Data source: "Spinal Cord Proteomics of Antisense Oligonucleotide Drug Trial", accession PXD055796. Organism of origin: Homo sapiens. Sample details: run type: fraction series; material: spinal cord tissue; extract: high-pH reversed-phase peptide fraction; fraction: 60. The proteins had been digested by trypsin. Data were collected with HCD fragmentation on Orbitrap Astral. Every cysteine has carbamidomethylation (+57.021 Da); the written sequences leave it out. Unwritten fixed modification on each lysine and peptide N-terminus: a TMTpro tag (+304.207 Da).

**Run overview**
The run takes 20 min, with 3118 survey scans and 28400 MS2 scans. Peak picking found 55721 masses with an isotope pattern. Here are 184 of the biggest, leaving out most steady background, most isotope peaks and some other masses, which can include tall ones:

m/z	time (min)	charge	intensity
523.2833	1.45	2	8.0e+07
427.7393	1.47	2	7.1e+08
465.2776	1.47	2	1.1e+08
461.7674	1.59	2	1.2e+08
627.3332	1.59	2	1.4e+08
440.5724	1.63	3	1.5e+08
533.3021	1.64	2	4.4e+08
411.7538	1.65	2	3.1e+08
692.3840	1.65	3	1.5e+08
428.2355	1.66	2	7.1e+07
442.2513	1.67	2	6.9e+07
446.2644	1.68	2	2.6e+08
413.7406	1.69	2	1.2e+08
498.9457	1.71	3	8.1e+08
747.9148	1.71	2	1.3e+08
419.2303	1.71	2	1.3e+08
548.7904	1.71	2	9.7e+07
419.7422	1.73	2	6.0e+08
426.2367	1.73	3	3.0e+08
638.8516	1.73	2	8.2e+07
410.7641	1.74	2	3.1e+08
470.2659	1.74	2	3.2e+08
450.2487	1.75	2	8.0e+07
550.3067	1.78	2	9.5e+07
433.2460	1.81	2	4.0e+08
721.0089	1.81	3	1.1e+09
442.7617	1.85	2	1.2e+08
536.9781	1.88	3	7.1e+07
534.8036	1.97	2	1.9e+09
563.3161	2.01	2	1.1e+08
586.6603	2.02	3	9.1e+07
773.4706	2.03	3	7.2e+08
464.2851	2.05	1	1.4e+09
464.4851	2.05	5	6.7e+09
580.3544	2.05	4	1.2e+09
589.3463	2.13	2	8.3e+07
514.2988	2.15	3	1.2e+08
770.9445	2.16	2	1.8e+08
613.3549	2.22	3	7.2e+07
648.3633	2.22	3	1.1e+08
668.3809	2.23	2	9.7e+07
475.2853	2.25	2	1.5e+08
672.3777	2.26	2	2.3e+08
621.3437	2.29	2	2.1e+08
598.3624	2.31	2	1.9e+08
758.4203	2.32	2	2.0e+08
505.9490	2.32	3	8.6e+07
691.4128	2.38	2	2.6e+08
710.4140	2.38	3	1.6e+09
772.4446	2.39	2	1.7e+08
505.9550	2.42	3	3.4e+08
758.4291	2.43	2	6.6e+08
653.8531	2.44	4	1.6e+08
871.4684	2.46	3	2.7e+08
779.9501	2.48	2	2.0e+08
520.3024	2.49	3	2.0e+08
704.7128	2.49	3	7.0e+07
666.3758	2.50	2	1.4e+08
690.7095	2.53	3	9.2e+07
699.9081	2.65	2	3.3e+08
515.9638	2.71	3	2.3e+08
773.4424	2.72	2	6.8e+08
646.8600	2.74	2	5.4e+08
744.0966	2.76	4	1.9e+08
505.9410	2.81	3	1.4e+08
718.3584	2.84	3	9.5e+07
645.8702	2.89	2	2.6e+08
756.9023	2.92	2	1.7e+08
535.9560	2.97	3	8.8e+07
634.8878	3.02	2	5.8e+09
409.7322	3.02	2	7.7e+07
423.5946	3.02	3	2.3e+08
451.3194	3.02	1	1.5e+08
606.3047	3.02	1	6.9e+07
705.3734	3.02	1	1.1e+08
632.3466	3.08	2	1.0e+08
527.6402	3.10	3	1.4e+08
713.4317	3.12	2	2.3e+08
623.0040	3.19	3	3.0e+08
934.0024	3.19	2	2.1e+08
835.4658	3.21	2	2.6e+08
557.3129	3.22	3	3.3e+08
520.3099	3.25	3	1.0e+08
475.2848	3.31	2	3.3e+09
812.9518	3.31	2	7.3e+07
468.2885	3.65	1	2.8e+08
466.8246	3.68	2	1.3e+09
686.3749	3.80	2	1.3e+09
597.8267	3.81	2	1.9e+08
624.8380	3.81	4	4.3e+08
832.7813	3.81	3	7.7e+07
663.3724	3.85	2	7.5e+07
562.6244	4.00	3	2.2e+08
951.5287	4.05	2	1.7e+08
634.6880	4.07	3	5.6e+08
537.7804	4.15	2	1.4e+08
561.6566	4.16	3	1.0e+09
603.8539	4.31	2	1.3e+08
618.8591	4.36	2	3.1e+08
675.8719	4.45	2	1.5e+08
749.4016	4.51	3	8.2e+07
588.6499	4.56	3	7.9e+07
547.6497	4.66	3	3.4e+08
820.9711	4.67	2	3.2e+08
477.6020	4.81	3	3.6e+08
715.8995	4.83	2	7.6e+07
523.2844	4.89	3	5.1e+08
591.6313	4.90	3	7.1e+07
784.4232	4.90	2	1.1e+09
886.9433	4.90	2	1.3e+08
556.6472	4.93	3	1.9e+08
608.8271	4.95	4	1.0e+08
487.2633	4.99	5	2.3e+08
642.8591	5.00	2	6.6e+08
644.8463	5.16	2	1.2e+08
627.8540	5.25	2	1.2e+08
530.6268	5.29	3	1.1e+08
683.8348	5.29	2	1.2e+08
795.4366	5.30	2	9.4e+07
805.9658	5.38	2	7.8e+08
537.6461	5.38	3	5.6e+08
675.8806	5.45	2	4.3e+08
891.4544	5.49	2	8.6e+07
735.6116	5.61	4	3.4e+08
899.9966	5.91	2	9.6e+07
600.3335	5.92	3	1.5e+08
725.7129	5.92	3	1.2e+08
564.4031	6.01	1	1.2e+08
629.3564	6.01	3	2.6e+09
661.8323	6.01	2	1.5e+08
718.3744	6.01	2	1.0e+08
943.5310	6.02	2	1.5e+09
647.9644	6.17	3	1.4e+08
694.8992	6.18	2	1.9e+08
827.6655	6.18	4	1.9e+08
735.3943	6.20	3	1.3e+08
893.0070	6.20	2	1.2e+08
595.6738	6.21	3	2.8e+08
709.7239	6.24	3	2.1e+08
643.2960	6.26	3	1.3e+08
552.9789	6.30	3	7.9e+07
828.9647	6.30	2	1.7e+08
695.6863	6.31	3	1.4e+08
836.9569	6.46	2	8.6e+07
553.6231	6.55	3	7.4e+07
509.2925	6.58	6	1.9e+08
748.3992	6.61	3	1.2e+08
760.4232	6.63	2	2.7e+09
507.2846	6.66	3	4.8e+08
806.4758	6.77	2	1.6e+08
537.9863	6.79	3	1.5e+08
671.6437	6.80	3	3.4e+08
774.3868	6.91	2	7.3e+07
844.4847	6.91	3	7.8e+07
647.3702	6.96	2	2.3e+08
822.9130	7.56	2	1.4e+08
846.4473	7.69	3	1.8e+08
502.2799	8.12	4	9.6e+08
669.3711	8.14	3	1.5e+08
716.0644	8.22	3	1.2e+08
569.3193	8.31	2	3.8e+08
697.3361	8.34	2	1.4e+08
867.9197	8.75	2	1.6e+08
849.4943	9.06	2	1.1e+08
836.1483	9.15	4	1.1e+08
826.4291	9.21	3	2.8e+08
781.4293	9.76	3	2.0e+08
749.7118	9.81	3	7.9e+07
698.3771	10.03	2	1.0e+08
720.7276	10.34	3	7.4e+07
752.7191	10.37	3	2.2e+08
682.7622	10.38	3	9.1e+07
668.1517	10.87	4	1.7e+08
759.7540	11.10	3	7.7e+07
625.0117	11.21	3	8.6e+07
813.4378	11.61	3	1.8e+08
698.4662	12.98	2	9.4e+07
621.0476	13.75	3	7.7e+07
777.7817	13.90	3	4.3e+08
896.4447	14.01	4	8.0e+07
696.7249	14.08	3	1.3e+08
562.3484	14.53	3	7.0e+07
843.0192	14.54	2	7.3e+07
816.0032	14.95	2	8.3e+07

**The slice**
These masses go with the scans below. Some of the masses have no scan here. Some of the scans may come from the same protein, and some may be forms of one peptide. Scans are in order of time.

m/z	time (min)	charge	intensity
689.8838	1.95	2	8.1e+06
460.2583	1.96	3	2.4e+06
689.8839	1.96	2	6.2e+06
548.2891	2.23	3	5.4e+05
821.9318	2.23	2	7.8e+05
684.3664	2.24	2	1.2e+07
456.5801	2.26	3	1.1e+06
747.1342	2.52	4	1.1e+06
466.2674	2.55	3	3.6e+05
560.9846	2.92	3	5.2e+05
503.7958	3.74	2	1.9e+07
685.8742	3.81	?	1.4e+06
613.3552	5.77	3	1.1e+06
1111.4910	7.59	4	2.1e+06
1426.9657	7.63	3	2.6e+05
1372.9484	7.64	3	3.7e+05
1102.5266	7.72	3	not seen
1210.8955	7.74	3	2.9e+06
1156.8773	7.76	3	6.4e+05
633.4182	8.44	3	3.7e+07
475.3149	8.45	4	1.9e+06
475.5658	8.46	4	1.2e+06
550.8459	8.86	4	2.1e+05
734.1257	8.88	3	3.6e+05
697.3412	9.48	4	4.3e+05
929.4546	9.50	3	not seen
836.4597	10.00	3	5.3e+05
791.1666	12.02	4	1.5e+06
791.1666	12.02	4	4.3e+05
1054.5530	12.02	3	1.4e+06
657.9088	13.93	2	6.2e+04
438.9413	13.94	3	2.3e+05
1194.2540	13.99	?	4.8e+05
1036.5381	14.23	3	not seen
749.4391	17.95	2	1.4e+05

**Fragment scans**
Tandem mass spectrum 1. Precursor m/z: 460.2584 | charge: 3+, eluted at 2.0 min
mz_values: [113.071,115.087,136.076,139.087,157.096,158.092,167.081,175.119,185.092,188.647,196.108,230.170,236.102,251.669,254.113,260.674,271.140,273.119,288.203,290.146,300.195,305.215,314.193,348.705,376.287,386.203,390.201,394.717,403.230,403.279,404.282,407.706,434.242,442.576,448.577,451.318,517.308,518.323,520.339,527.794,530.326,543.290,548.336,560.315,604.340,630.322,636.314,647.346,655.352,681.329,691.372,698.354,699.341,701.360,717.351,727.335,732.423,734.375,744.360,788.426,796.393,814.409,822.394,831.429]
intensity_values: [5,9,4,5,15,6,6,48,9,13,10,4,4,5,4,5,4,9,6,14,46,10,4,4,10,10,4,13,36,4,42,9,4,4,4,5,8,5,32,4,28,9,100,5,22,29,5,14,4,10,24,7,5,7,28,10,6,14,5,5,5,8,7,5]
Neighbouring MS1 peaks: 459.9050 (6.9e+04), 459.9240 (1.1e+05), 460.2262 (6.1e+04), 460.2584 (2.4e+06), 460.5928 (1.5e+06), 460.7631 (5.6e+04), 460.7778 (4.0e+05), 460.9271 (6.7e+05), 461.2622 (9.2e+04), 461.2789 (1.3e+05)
Call: VGSPSSR[Deamidated]IDR, 0.90
From: Acylphosphatase-2 (ACYP2, P14621)
Annotation:
- 548.336: b3
- 175.119: y1
- 404.282: b1
- 403.230: y3
- 520.339: a3
- 630.322: y5-NH3
- 717.351: y6-NH3
- 530.326: b3-H2O
- 157.096: SP-CO internal
- 290.146: y2
- 647.346: y5
- 734.375: y6
- 305.215: cleaved tag
- 386.203: y3-NH3
- 376.287: a1
- 185.092: SP internal
- 543.290: y4-NH3
- 407.706: y7-NH3(2+)
- 273.119: y2-NH3
- 814.409: y7-NH3
- 167.081: SP-H2O internal
- 158.092: y1-NH3
- 732.423: b5
- 560.315: y4
- 831.429: y7

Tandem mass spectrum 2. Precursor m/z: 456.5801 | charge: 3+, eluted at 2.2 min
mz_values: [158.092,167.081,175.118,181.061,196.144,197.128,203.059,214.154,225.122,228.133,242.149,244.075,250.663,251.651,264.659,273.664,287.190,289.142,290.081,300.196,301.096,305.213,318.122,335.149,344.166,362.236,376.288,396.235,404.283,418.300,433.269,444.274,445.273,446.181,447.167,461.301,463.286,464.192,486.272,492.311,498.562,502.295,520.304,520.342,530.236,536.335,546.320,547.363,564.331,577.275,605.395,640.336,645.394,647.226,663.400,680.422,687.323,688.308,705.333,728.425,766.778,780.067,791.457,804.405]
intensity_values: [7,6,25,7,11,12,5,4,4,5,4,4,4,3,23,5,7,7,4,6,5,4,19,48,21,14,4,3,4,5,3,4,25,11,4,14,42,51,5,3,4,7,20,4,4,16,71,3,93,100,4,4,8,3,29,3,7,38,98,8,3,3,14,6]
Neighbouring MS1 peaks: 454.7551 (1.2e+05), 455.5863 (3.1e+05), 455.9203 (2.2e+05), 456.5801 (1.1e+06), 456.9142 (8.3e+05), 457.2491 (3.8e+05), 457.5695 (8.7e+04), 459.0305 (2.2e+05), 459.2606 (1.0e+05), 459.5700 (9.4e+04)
Call: GTTVQLECR, 0.99
From: Neurofascin (NFASC, O94856)
Annotation:
- 577.275: y4
- 705.333: y5
- 564.331: b3
- 546.320: b3-H2O
- 464.192: y3
- 335.149: y2
- 463.286: b2
- 688.308: y5-NH3
- 663.400: b4
- 445.273: b2-H2O
- 175.118: y1
- 344.166: y5-H2O(2+)
- 318.122: y2-NH3
- 536.335: a3
- 791.457: b5
- 362.236: b1
- 446.181: y3-H2O
- 645.394: b4-H2O
- 289.142: y4(2+)
- 687.323: y5-H2O
- 158.092: y1-NH3
- 804.405: y6
- 228.133: VQ internal
- 305.213: cleaved tag
- 214.154: QL-CO internal
- 447.167: y3-NH3
- 242.149: QL internal
- 290.081: EC internal

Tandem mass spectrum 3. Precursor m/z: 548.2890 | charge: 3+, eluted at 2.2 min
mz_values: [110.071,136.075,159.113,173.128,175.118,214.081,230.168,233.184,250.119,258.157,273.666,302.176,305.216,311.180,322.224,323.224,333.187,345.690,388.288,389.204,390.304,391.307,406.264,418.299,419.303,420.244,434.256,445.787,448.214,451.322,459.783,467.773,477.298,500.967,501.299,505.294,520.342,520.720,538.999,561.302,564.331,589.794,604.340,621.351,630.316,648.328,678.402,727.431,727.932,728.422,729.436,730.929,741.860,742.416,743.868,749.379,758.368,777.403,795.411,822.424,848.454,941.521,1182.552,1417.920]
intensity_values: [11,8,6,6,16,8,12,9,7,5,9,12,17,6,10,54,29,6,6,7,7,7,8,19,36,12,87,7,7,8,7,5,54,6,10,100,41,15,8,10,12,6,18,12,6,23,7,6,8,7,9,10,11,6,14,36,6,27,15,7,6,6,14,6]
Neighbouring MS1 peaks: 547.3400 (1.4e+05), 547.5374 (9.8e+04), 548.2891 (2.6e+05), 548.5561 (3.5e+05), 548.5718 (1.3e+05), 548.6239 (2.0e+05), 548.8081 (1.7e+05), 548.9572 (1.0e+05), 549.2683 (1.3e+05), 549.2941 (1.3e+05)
Call: TASGSSVTSLDGTR, 0.99
From: Protein NDRG1 (NDRG1, Q92597)
Annotation:
- 477.298: b2
- 749.379: y7
- 333.187: y3
- 777.403: b6-H2O
- 648.328: y6
- 305.216: cleaved tag
- 175.118: y1
- 795.411: b6
- 564.331: b3
- 621.351: b4
- 561.302: y5
- 406.264: b1
- 448.214: y4
- 630.316: y6-H2O
- 848.454: y8
- 258.157: y2-H2O

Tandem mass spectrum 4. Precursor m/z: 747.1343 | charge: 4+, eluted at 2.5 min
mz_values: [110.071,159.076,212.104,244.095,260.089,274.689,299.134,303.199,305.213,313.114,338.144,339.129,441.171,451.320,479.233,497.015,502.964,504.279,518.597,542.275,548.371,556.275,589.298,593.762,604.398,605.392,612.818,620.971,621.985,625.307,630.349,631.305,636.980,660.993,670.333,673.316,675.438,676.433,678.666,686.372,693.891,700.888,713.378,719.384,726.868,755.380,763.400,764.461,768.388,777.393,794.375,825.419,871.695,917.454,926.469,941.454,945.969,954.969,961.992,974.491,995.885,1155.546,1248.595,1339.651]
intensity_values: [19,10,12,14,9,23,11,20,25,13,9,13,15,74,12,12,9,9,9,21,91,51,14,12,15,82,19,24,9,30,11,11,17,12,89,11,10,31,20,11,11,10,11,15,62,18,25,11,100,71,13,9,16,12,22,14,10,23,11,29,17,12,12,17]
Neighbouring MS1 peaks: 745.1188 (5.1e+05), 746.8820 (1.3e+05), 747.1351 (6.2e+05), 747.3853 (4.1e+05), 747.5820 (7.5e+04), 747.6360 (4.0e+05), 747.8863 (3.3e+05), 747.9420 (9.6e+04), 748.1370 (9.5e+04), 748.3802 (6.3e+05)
Call: SHTSEGAHLDITPNSGAAGN[Deamidated]SAGPK, 0.75; else SHTSEGAHLDITPN[Deamidated]SGAAGNSAGPK, 0.05
The peaks do not settle the modification site.
From: Protein NDRG1 (NDRG1, Q92597)
Annotation (best match):
- 768.388: b12-H2O(2+)
- 548.371: y2
- 670.333: b10(2+)
- 605.392: y3
- 451.320: y1
- 777.393: b12(2+)
- 726.868: b11(2+)
- 556.275: b8(2+)
- 676.433: y4
- 974.491: b7
- 305.213: cleaved tag
- 274.689: y2(2+)
- 954.969: b16(2+)
- 926.469: b15(2+)
- 303.199: y3(2+)
- 110.071: Imm-H
- 612.818: b9(2+)
- 636.980: b16(3+)
- 1339.651: b10
- 794.375: b22(3+)
- 917.454: b15-H2O(2+)
- 212.104: PN internal
- 1155.546: b21(2+)
- 630.349: b3
- 299.134: PNS internal
- 159.076: SA internal
- 945.969: b16-H2O(2+)
- 260.089: GN[Deamidated]S internal
- 518.597: b12(3+)

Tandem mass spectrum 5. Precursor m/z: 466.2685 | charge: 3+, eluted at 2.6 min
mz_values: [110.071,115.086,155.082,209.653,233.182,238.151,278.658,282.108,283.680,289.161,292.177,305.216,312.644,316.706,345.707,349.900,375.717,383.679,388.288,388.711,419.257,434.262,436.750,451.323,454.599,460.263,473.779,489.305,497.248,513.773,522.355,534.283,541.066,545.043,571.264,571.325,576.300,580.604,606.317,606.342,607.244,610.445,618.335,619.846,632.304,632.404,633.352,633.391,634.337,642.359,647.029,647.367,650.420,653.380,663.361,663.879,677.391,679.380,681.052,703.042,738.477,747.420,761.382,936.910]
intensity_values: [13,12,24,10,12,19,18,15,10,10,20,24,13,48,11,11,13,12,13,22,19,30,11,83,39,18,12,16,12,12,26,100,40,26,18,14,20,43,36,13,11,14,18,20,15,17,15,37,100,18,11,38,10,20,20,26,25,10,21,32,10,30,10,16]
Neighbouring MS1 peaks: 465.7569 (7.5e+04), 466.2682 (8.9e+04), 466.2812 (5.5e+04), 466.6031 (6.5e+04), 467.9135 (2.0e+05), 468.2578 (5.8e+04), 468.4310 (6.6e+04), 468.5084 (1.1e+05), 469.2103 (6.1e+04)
Call: GGDLPSDK, 0.99
From: Neurofascin (NFASC, O94856)
Annotation:
- 534.283: b3
- 451.323: y1
- 647.367: b4
- 305.216: cleaved tag
- 653.380: y3
- 419.257: b2
- 460.263: prec-H2O(3+)
- 375.717: y4(2+)
- 283.680: y2(2+)

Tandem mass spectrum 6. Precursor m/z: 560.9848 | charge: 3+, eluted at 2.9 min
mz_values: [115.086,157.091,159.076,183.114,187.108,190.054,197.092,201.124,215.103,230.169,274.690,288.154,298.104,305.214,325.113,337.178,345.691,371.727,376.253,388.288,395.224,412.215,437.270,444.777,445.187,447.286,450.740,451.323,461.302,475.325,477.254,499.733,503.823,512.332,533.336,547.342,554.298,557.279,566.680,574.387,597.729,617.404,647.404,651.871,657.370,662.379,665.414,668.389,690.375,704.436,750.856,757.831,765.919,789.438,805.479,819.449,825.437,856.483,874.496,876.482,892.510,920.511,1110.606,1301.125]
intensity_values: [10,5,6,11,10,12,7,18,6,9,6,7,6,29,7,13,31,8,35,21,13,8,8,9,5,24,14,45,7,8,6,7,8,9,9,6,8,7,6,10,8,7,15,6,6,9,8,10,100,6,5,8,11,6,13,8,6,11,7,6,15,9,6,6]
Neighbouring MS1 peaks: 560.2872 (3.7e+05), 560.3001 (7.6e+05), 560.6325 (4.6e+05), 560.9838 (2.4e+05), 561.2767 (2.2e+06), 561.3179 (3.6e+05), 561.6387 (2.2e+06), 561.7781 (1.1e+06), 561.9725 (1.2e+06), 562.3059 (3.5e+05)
Call: AANEVSS[Dehydrated]ADVK, 0.45; else AANEVSSAD[Dehydrated]VK, 0.40
The peaks do not settle the modification site.
From: Limbic system-associated membrane protein (LSAMP, Q13449)
Annotation (best match):
- 690.375: b4
- 451.323: y1
- 376.253: b1
- 305.214: cleaved tag
- 447.286: b2
- 647.404: y3-H2O
- 892.510: y6
- 805.479: y5
- 533.336: a3
- 662.379: a4
- 665.414: y3
- 874.496: y6-H2O
- 789.438: b5
- 876.482: b6

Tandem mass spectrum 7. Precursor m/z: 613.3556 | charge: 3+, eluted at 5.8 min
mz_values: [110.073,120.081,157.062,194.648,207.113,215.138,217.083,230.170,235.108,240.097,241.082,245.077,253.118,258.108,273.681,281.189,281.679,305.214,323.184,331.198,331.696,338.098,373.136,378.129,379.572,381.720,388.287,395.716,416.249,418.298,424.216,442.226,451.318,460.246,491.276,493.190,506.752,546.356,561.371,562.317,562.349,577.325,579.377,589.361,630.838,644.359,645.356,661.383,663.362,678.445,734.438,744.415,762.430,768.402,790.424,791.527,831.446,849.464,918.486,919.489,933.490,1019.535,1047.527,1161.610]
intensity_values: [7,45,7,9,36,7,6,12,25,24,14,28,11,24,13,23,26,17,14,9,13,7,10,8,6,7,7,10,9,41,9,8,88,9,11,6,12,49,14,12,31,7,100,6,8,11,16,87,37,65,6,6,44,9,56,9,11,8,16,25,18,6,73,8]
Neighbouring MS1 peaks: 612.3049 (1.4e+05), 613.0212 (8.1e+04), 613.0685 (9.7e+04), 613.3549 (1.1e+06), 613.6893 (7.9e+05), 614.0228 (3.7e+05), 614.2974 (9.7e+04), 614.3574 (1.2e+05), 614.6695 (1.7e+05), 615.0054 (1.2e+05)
Call: LQDEQEIVQK, 0.99
From: Nesprin-1 (SYNE1, Q8NF91)
Annotation:
- 579.377: y2
- 451.318: y1
- 661.383: b3
- 1047.527: b6
- 678.445: y3
- 790.424: b4
- 546.356: b2
- 762.430: a4
- 418.298: b1
- 562.349: y2-NH3
- 245.077: DE internal
- 281.679: y2-NH3(2+)
- 240.097: EQ-H2O internal
- 258.108: EQ internal
- 305.214: cleaved tag
- 918.486: b5
- 561.371: y2-H2O
- 644.359: b3-NH3
- 373.136: QDE internal
- 791.527: y4
- 1019.535: a6
- 217.083: DE-CO internal

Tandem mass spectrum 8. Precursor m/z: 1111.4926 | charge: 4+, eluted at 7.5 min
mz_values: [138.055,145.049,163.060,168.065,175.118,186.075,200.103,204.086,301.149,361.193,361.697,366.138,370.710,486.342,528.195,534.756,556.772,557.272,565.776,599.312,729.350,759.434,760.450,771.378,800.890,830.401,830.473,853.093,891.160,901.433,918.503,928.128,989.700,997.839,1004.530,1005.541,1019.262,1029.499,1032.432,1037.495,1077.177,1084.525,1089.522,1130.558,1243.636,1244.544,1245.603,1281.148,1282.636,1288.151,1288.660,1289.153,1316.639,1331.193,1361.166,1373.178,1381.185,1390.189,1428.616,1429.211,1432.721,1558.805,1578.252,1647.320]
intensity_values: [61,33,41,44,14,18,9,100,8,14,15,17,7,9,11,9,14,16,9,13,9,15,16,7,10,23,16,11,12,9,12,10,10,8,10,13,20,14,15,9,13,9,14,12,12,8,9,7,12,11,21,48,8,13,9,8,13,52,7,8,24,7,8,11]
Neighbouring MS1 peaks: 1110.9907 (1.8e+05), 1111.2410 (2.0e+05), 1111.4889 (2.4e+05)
Call: no reliable match

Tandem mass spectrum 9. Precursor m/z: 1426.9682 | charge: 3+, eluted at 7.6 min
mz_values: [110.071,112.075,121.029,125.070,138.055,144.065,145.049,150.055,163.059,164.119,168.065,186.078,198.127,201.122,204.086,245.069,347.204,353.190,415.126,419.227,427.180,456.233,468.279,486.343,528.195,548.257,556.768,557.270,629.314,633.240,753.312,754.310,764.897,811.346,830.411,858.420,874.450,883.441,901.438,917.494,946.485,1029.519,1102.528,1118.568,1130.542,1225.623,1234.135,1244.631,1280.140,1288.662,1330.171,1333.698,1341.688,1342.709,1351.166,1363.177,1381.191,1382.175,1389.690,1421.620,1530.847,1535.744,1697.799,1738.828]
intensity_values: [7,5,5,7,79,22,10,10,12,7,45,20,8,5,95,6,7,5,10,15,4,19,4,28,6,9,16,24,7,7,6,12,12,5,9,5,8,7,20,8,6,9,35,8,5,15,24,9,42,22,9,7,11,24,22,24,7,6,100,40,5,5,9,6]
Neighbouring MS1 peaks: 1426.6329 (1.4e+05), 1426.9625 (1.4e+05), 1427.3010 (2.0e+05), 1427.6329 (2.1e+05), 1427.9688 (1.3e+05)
Call: YTCTAQTIVDN[Glycan:HexNAc2Hex8]SSASADLVVR picked at isotope +1, 0.90
From: Contactin-1 (CNTN1, Q12860)
Annotation:
- 1389.690: Y1(2+)
- 204.086: oxonium HexNAc
- 138.055: oxonium HexNAc fragment
- 168.065: oxonium HexNAc-2H2O
- 1102.528: Y4(3+)
- 486.343: y4
- 1342.709: b9
- 144.065: oxonium HexNAc fragment
- 186.078: oxonium HexNAc-H2O
- 901.438: b5
- 1225.623: b8-H2O
- 764.897: y15-H2O(2+)
- 1029.519: b6
- 830.411: b4
- 917.494: y9
- 1118.568: y11
- 883.441: b5-H2O
- 528.195: oxonium Hex2HexNAc
- 1130.542: b7
- 468.279: b1

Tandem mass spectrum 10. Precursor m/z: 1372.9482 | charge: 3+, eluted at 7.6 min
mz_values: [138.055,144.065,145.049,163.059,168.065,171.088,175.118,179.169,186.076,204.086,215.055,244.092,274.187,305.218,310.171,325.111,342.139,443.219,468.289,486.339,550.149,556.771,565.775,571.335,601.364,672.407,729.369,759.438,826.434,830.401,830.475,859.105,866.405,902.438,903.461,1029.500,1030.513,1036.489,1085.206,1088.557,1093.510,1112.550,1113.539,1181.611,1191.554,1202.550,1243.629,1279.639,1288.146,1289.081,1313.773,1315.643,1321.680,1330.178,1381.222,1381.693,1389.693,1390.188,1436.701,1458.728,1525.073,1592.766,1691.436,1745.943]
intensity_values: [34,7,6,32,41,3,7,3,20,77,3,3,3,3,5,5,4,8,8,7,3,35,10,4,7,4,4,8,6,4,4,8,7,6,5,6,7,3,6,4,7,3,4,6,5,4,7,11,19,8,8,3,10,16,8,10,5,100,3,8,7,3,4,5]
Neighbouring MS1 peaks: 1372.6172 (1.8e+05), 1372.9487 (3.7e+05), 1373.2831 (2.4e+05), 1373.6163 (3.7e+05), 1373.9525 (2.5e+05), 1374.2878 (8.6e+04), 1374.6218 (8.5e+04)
Call: YTCTAQTIVDN[Glycan:HexNAc2Hex7]SSASADLVVR picked at isotope +1, 0.90
From: Contactin-1 (CNTN1, Q12860)
Annotation:
- 1390.188: Y1(2+) isotope
- 204.086: oxonium HexNAc
- 168.065: oxonium HexNAc-2H2O
- 138.055: oxonium HexNAc fragment
- 186.076: oxonium HexNAc-H2O
- 1288.146: Y0(2+)
- 859.105: Y0(3+)
- 759.438: y7
- 175.118: y1
- 486.339: y4
- 1243.629: b8
- 601.364: y5
- 144.065: oxonium HexNAc fragment
- 1029.500: b6
- 1389.693: Y1(2+)
- 830.401: b4
- 830.475: y8
- 672.407: y6
- 1315.643: y13-NH3
- 1112.550: b7-H2O
- 274.187: y2

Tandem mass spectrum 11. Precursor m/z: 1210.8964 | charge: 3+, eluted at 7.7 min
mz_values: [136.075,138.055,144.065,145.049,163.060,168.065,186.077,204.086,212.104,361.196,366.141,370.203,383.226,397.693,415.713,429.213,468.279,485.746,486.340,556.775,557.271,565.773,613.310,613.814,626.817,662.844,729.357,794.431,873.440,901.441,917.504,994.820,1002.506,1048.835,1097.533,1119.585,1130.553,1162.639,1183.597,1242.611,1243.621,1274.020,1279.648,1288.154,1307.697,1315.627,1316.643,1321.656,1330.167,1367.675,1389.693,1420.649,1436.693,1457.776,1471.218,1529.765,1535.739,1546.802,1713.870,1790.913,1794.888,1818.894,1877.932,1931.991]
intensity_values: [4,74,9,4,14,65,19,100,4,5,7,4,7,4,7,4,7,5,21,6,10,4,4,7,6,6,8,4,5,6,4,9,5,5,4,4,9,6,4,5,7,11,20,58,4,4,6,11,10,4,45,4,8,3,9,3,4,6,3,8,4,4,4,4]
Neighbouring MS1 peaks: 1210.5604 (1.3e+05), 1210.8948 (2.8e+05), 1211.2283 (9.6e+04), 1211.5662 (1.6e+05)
Call: YTCTAQTIVDN[Glycan:HexNAc2Hex4]SSASADLVVR picked at isotope +1, 0.90
From: Contactin-1 (CNTN1, Q12860)
Annotation:
- 204.086: oxonium HexNAc
- 138.055: oxonium HexNAc fragment
- 168.065: oxonium HexNAc-2H2O
- 1288.154: Y0(2+)
- 1389.693: Y1(2+)
- 486.340: y4
- 186.077: oxonium HexNAc-H2O
- 144.065: oxonium HexNAc fragment
- 1130.553: b7
- 729.357: b3
- 468.279: b1
- 366.141: oxonium HexHexNAc
- 1243.621: b8
- 901.441: b5
- 1546.802: y15
- 873.440: y17(2+)
- 1315.627: y13-NH3
- 136.075: Imm-Y
- 917.504: y9
- 1529.765: y15-NH3

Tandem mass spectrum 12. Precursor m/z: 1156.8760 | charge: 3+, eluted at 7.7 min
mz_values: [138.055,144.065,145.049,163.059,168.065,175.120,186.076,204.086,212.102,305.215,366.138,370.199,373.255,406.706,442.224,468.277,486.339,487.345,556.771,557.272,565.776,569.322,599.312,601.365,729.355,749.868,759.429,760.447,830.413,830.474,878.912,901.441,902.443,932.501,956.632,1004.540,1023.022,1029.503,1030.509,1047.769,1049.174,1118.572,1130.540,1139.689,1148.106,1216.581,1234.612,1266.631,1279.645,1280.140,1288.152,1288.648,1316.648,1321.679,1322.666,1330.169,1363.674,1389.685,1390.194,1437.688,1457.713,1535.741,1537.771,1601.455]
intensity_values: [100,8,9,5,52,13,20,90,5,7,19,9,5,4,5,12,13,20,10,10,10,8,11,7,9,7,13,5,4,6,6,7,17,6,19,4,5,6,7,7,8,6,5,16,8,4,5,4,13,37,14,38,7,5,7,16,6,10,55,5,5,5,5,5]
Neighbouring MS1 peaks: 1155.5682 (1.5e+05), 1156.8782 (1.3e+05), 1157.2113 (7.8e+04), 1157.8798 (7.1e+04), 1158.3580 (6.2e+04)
Call: YTCTAQTIVDN[Glycan:HexNAc2Hex3]SSASADLVVR picked at isotope +1, 0.90
From: Contactin-1 (CNTN1, Q12860)
Annotation:
- 138.055: oxonium HexNAc fragment
- 204.086: oxonium HexNAc
- 1390.194: Y1(2+) isotope
- 168.065: oxonium HexNAc-2H2O
- 1288.648: Y0(2+) isotope
- 186.076: oxonium HexNAc-H2O
- 366.138: oxonium HexHexNAc
- 902.443: b5 isotope
- 1288.152: Y0(2+)
- 175.120: y1
- 486.339: y4
- 759.429: y7
- 468.277: b1
- 1389.685: Y1(2+)
- 729.355: b3
- 569.322: b2
- 144.065: oxonium HexNAc fragment
- 901.441: b5
- 601.365: y5
- 1030.509: b6 isotope
- 305.215: cleaved tag
- 1118.572: y11
- 830.474: y8
- 1029.503: b6
- 373.255: y3
- 1130.540: b7
- 1457.713: b10
- 1216.581: y12-NH3
- 1004.540: y10
- 830.413: b4

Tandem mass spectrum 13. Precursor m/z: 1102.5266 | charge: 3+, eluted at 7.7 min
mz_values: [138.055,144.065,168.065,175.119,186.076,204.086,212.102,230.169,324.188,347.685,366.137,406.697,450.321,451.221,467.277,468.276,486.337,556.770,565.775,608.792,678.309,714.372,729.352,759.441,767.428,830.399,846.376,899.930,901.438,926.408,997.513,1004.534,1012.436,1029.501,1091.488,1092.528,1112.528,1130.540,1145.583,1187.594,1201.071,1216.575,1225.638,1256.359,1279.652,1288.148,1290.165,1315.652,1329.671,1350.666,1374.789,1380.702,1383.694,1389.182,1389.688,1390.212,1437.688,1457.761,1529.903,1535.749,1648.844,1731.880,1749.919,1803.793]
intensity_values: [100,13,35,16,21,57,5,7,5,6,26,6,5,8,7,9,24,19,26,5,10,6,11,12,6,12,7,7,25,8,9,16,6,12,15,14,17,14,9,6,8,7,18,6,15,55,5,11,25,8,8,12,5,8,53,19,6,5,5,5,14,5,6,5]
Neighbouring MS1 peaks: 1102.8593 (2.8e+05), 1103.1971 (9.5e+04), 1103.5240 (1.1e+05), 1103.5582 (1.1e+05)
Call: YTCTAQTIVDN[Glycan:HexNAc2Hex2]SSASADLVVR, 0.90
From: Contactin-1 (CNTN1, Q12860)
Annotation:
- 138.055: oxonium HexNAc fragment
- 204.086: oxonium HexNAc
- 1288.148: Y0(2+)
- 1389.688: Y1(2+)
- 168.065: oxonium HexNAc-2H2O
- 366.137: oxonium HexHexNAc
- 901.438: b5
- 486.337: y4
- 186.076: oxonium HexNAc-H2O
- 1112.528: b7-H2O
- 1004.534: y10
- 175.119: y1
- 1130.540: b7
- 144.065: oxonium HexNAc fragment
- 830.399: b4
- 1029.501: b6
- 729.352: b3
- 1315.652: y13-NH3
- 468.276: b1
- 1216.575: y12-NH3
- 714.372: y14-H2O(2+)
- 608.792: y12-NH3(2+)

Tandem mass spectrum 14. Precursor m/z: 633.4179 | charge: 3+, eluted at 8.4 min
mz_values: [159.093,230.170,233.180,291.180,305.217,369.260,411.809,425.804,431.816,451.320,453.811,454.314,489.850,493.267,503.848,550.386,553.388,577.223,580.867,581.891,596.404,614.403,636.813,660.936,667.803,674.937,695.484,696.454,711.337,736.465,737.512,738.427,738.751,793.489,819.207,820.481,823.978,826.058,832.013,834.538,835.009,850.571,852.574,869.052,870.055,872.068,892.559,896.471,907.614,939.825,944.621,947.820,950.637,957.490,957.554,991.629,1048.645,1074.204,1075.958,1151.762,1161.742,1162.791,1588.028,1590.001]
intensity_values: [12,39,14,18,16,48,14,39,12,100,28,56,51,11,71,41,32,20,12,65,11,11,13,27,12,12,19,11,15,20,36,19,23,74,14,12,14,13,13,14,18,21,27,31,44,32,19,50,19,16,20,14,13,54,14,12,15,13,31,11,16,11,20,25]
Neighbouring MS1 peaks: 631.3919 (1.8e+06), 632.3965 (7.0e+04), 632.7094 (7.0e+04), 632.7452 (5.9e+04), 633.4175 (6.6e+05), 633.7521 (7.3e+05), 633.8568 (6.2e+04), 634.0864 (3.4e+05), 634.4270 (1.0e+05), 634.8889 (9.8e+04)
Call: KIGVVGWVK, 0.99
From: Acylphosphatase-2 (ACYP2, P14621)
Annotation:
- 451.320: y1
- 793.489: y4
- 503.848: b4(2+)
- 581.891: b6(2+)
- 454.314: b3(2+)
- 369.260: b1(2+)
- 550.386: y2
- 425.804: b2(2+)
- 737.512: b1
- 553.388: b5(2+)
- 736.465: y3
- 892.559: y5
- 907.614: b3
- 1161.742: y8
- 305.217: cleaved tag
- 1048.645: y7
- 674.937: b7(2+)
- 159.093: Imm-W
- 991.629: y6
- 1162.791: b6

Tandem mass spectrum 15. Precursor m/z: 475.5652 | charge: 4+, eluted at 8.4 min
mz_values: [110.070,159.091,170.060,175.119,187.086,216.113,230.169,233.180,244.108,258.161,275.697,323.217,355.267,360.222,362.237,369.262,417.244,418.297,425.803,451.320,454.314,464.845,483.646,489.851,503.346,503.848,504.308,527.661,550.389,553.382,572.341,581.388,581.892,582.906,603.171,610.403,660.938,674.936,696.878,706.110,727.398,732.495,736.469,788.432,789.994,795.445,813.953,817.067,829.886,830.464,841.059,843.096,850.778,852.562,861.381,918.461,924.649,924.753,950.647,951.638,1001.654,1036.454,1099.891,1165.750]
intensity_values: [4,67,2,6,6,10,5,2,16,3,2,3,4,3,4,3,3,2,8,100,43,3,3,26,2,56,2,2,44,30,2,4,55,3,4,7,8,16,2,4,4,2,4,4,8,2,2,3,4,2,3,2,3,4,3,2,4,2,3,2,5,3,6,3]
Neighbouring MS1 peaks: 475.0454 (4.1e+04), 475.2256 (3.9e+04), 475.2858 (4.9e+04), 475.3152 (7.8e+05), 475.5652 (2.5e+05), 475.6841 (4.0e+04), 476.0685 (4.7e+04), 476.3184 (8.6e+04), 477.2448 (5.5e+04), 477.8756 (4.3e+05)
Call: KIGVVGWVK picked at isotope +1, 0.99
From: Acylphosphatase-2 (ACYP2, P14621)
Annotation:
- 451.320: y1
- 159.091: Imm-W
- 503.848: b4(2+)
- 581.892: b6(2+)
- 550.389: y2
- 454.314: b3(2+)
- 553.382: b5(2+)
- 674.936: b7(2+)
- 244.108: GW internal
- 216.113: GW-CO internal
- 425.803: b2(2+)
- 736.469: y3
- 360.222: y3-NH3(2+)
- 369.262: b1(2+)
- 275.697: y2(2+)

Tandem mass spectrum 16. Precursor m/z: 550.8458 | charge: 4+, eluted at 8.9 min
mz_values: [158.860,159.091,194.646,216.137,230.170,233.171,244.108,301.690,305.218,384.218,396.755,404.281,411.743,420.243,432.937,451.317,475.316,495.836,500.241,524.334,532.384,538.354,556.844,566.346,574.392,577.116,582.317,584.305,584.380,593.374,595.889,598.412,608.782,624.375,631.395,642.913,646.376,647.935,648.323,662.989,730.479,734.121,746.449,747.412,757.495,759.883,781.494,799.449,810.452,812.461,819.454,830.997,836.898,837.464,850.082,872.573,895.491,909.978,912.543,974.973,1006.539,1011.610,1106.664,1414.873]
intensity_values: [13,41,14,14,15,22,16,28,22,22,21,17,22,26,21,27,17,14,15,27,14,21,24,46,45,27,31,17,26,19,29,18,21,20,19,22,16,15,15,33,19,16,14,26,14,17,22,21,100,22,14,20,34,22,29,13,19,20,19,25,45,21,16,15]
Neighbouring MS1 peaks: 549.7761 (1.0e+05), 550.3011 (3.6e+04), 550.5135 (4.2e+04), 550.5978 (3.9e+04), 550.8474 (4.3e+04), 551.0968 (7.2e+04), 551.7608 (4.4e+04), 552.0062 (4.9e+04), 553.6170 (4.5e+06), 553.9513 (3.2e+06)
Call: IGVVGWVKNTSK, 0.99
From: Acylphosphatase-2 (ACYP2, P14621)
Annotation:
- 574.392: b3
- 159.091: Imm-W
- 451.317: y1
- 584.380: y5-H2O(2+)
- 642.913: y6(2+)
- 781.494: b9(2+)
- 305.218: cleaved tag
- 538.354: y2
- 593.374: y5(2+)
- 730.479: b5
- 475.316: b2

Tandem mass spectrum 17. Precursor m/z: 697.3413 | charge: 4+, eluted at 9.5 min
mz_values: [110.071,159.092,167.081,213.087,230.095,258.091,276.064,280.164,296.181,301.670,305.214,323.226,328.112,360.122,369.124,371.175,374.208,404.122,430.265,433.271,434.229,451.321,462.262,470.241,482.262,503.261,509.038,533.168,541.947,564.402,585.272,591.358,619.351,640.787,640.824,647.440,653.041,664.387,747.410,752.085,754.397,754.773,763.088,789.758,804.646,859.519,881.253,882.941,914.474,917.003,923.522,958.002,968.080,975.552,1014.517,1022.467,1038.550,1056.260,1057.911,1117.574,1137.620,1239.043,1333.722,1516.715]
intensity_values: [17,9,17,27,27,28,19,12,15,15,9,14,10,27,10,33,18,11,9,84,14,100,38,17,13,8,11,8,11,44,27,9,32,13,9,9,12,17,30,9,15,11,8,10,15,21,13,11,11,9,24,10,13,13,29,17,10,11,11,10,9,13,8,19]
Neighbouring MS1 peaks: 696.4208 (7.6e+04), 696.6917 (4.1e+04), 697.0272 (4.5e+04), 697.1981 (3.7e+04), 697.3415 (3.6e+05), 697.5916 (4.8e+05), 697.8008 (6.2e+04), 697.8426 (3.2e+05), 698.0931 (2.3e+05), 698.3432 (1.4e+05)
Call: QWQCDQEPCLVDPDM[Oxidation]IK, 0.99
From: Tubulointerstitial nephritis antigen-like (TINAGL1, Q9GZM7)
Annotation:
- 451.321: y1
- 433.271: b1
- 564.402: y2
- 462.262: y5(2+)
- 371.175: PCL internal
- 619.351: b2
- 747.410: b3
- 585.272: PCLVD internal
- 360.122: PDM[Oxidation] internal
- 923.522: y5
- 859.519: y5-CH4SO
- 1022.467: b5
- 470.241: PCLV internal
- 754.397: y10(2+)
- 404.122: QCD internal
- 882.941: y12(2+)
- 328.112: DPD internal
- 1038.550: y6
- 305.214: cleaved tag
- 159.092: Imm-W
- 430.265: y5-CH4SO(2+)
- 591.358: a2
- 647.440: y3-CH4SO
- 1137.620: y7
- 533.168: CDQE internal

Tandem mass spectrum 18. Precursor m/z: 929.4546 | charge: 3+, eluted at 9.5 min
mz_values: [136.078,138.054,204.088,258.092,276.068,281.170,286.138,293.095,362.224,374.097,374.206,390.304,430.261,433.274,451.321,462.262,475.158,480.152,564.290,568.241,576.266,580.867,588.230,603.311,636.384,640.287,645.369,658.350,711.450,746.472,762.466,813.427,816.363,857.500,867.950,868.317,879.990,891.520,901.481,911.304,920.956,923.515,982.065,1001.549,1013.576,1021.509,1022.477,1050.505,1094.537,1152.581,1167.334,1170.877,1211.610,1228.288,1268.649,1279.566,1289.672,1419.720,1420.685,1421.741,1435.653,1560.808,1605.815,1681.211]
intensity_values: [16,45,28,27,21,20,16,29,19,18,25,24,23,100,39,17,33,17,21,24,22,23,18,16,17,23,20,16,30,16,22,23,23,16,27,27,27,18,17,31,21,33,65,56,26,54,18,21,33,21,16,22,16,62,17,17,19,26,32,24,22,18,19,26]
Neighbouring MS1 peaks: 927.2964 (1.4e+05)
Same neutral mass as scan 17, in a different charge state and at about the same time. Recurring here: scan 17's b1, b5, y1, y5 and y5(2+).
Call: QWQCDQEPCLVDPDM[Oxidation]IK, 0.90
From: Tubulointerstitial nephritis antigen-like (TINAGL1, Q9GZM7)
Annotation:
- 433.274: b1
- 1021.509: y6-NH3
- 451.321: y1
- 923.515: y5
- 711.450: y3
- 430.261: y5-CH4SO(2+)
- 762.466: y4-CH4SO
- 1022.477: b5
- 462.262: y5(2+)
- 1279.566: b7

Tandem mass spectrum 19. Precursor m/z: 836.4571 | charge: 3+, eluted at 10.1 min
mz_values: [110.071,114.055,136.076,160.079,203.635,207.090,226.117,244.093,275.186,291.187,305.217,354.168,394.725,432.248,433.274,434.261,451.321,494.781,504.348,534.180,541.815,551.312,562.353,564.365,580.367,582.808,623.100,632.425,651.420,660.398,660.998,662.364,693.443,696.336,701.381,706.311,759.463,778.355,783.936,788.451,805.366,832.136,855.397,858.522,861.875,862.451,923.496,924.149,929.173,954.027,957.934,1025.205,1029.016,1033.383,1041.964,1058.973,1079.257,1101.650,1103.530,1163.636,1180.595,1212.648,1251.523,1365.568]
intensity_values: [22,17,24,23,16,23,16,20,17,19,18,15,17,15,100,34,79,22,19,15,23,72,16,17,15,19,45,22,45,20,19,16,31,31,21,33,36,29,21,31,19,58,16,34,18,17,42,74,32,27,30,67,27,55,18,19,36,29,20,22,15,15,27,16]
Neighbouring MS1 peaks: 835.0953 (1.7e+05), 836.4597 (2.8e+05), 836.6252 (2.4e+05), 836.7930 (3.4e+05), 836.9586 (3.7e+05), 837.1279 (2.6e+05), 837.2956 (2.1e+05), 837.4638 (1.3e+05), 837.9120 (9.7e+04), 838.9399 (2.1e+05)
Call: QVQVDNLQNLQDDLEK, 0.90
From: Nesprin-1 (SYNE1, Q8NF91)
Annotation:
- 433.274: b1
- 451.321: y1
- 923.496: y5
- 759.463: b4
- 693.443: y3
- 660.398: b3
- 504.348: a2
- 562.353: y2-H2O
- 580.367: y2
- 1212.648: b8-NH3

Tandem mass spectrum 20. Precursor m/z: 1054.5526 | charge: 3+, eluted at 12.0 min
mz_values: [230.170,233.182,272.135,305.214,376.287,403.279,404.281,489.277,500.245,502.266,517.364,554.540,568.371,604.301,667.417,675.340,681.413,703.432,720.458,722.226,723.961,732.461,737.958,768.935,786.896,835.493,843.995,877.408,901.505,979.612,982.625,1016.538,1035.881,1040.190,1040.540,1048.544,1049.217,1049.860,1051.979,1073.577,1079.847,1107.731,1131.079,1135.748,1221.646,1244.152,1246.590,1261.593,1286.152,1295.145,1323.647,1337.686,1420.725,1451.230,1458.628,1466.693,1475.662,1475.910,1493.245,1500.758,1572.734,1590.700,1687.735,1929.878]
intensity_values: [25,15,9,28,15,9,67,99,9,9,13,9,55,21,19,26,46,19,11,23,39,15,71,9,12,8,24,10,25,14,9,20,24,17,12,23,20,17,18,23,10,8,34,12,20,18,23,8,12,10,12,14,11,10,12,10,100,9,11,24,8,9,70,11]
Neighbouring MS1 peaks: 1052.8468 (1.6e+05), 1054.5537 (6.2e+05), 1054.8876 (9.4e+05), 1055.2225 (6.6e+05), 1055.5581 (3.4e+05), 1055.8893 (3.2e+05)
Call: VLGEKPELPDGGDDDDIIADISNR, 0.99
From: Scinderin (SCIN, Q9Y6U3)
Annotation:
- 1475.662: y14
- 489.277: y4
- 737.958: b8(2+)
- 1687.735: y16
- 404.281: b1
- 568.371: b5(2+)
- 681.413: b7(2+)
- 1131.079: b16(2+)
- 305.214: cleaved tag
- 675.340: y6
- 901.505: y8
- 843.995: b10(2+)
- 1246.590: y11
- 1073.577: b15(2+)
- 1048.544: prec-H2O(3+)
- 604.301: y5
- 1016.538: y9
- 703.432: b4
- 1244.152: b18(2+)
- 376.287: a1
- 517.364: b2
- 1458.628: y14-NH3
- 1135.748: b5
- 1929.878: y18
- 1590.700: y15
- 272.135: y2-NH3
- 1107.731: a5
- 835.493: b10-NH3(2+)

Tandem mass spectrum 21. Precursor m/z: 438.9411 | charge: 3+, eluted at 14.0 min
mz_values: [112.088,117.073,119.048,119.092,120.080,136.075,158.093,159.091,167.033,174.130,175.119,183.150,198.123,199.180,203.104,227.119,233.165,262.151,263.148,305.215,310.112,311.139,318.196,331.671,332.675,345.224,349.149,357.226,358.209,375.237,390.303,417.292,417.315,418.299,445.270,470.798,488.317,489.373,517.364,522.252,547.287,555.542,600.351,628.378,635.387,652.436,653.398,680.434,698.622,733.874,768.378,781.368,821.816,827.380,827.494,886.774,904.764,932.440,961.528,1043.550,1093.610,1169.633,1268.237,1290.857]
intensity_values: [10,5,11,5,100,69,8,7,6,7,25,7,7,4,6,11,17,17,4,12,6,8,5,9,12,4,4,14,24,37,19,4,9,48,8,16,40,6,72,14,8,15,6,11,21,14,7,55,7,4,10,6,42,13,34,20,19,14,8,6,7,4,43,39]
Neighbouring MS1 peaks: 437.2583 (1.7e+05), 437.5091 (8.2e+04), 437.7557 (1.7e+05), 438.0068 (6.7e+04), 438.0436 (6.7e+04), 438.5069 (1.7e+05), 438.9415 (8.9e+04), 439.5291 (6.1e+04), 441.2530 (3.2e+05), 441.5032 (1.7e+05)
Call: IVYFILSR, 0.99
From: Anoctamin-6 (ANO6, Q4KMQ2)
Annotation:
- 120.080: Imm-F
- 517.364: b2
- 136.075: Imm-Y
- 680.434: b3
- 418.299: b1
- 488.317: y4
- 375.237: y3
- 827.494: b4
- 175.119: y1
- 358.209: y3-NH3
- 635.387: y5
- 390.303: a1
- 262.151: y2
- 652.436: a3
- 357.226: y3-H2O
- 305.215: cleaved tag
- 112.088: Imm-R-NH3
- 158.093: y1-NH3
- 311.139: YF internal
- 489.373: a2
- 318.196: y5(2+)

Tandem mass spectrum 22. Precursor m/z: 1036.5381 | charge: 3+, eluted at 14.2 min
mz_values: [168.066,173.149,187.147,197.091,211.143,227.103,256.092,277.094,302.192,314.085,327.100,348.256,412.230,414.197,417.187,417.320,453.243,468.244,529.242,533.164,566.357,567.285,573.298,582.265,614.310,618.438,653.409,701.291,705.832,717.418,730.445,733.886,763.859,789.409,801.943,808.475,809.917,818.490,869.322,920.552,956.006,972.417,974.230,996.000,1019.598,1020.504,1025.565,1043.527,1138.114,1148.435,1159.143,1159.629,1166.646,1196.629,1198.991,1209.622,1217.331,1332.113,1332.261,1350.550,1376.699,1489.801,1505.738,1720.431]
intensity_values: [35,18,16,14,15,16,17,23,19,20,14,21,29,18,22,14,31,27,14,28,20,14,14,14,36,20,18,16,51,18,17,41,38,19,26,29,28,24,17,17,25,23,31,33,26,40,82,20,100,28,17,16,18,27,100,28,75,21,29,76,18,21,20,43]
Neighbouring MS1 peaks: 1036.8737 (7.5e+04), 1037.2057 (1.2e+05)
Call: AQVNTSDLNEELGQVEYVFTDK, 0.60
From: Phospholipid-transporting ATPase IF (ATP11B, Q9Y2G3), if the peptide is right
Annotation:
- 801.943: y11(2+)
- 1489.801: y10
- 348.256: a1
- 1505.738: b11
- 566.357: y2
- 1376.699: b10
- 717.418: b4

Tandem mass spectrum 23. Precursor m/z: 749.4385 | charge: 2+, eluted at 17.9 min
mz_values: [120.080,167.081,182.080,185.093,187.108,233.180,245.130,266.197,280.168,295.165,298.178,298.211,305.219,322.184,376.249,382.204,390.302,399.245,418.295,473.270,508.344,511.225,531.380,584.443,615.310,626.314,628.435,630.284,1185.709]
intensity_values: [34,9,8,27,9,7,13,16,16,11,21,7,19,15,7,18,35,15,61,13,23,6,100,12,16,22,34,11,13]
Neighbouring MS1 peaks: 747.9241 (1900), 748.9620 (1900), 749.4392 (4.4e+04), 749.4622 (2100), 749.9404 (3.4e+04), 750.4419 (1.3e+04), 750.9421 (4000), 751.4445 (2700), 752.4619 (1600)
Call: ILPIMFPSLY, 0.99
From: Serine/threonine-protein phosphatase 2A 56 kDa regulatory subunit gamma isoform (PPP2R5C, Q13362)
Annotation:
- 531.380: b2
- 418.295: b1
- 390.302: a1
- 628.435: b3
- 120.080: Imm-F
- 185.093: PS internal
- 626.314: y5
- 382.204: y3
- 245.130: IM internal
- 1185.709: b8-H2O
- 295.165: y2
- 167.081: PS-H2O internal
- 182.080: y1

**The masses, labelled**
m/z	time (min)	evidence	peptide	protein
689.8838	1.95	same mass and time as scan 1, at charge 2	VGSPSSR[Deamidated]IDR	ACYP2
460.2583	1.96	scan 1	VGSPSSR[Deamidated]IDR	ACYP2
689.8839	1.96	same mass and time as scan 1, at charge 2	VGSPSSR[Deamidated]IDR	ACYP2
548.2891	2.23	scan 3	TASGSSVTSLDGTR	NDRG1
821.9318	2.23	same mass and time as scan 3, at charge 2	TASGSSVTSLDGTR	NDRG1
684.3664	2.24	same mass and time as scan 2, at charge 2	GTTVQLECR	NFASC
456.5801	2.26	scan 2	GTTVQLECR	NFASC
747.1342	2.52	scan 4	SHTSEGAHLDITPNSGAAGN[Deamidated]SAGPK (site uncertain)	NDRG1
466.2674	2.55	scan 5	GGDLPSDK	NFASC
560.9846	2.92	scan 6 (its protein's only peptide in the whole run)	AANEVSS[Dehydrated]ADVK (site uncertain)	LSAMP (rests on one peptide)
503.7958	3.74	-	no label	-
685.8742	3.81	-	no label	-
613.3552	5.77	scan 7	LQDEQEIVQK	SYNE1
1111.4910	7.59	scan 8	no label	-
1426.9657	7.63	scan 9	YTCTAQTIVDN[Glycan:HexNAc2Hex8]SSASADLVVR picked at isotope +1	CNTN1
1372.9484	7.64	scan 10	YTCTAQTIVDN[Glycan:HexNAc2Hex7]SSASADLVVR picked at isotope +1	CNTN1
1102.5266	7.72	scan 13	YTCTAQTIVDN[Glycan:HexNAc2Hex2]SSASADLVVR	CNTN1
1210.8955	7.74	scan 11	YTCTAQTIVDN[Glycan:HexNAc2Hex4]SSASADLVVR picked at isotope +1	CNTN1
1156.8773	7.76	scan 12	YTCTAQTIVDN[Glycan:HexNAc2Hex3]SSASADLVVR picked at isotope +1	CNTN1
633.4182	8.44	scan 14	KIGVVGWVK	ACYP2
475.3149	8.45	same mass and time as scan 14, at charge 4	KIGVVGWVK	ACYP2
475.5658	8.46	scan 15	KIGVVGWVK picked at isotope +1	ACYP2
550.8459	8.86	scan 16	IGVVGWVKNTSK	ACYP2
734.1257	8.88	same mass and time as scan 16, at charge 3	IGVVGWVKNTSK	ACYP2
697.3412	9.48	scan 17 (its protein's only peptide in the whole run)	QWQCDQEPCLVDPDM[Oxidation]IK	TINAGL1 (rests on one peptide)
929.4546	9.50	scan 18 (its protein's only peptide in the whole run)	QWQCDQEPCLVDPDM[Oxidation]IK	TINAGL1 (rests on one peptide)
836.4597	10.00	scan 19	QVQVDNLQNLQDDLEK	SYNE1
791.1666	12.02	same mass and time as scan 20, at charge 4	VLGEKPELPDGGDDDDIIADISNR	SCIN
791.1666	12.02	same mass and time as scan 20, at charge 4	VLGEKPELPDGGDDDDIIADISNR	SCIN
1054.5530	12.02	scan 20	VLGEKPELPDGGDDDDIIADISNR	SCIN
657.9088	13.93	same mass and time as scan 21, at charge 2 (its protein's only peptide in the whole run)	IVYFILSR	ANO6 (rests on one peptide)
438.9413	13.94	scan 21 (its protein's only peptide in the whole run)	IVYFILSR	ANO6 (rests on one peptide)
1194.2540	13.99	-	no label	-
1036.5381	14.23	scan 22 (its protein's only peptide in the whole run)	AQVNTSDLNEELGQVEYVFTDK (uncertain)	ATP11B, if the peptide is right (rests on one peptide)
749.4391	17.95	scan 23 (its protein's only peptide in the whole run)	ILPIMFPSLY	PPP2R5C (rests on one peptide)

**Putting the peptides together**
- Scans 1, 14, 15 and 16: 3 peptides of Acylphosphatase-2 (ACYP2, P14621). These scans cover residues 33-45 and 69-78 of its 99 residues.
- Scans 2 and 5: 2 peptides of Neurofascin (NFASC, O94856). These scans cover residues 284-291 and 536-544 of its 1347 residues.
- Scans 3 and 4: 2 peptides of Protein NDRG1 (NDRG1, Q92597). These scans cover residues 328-341 and 364-388 of its 394 residues.
- Scans 7 and 19: 2 peptides of Nesprin-1 (SYNE1, Q8NF91). These scans cover residues 21-30 and 7167-7182 of its 8797 residues.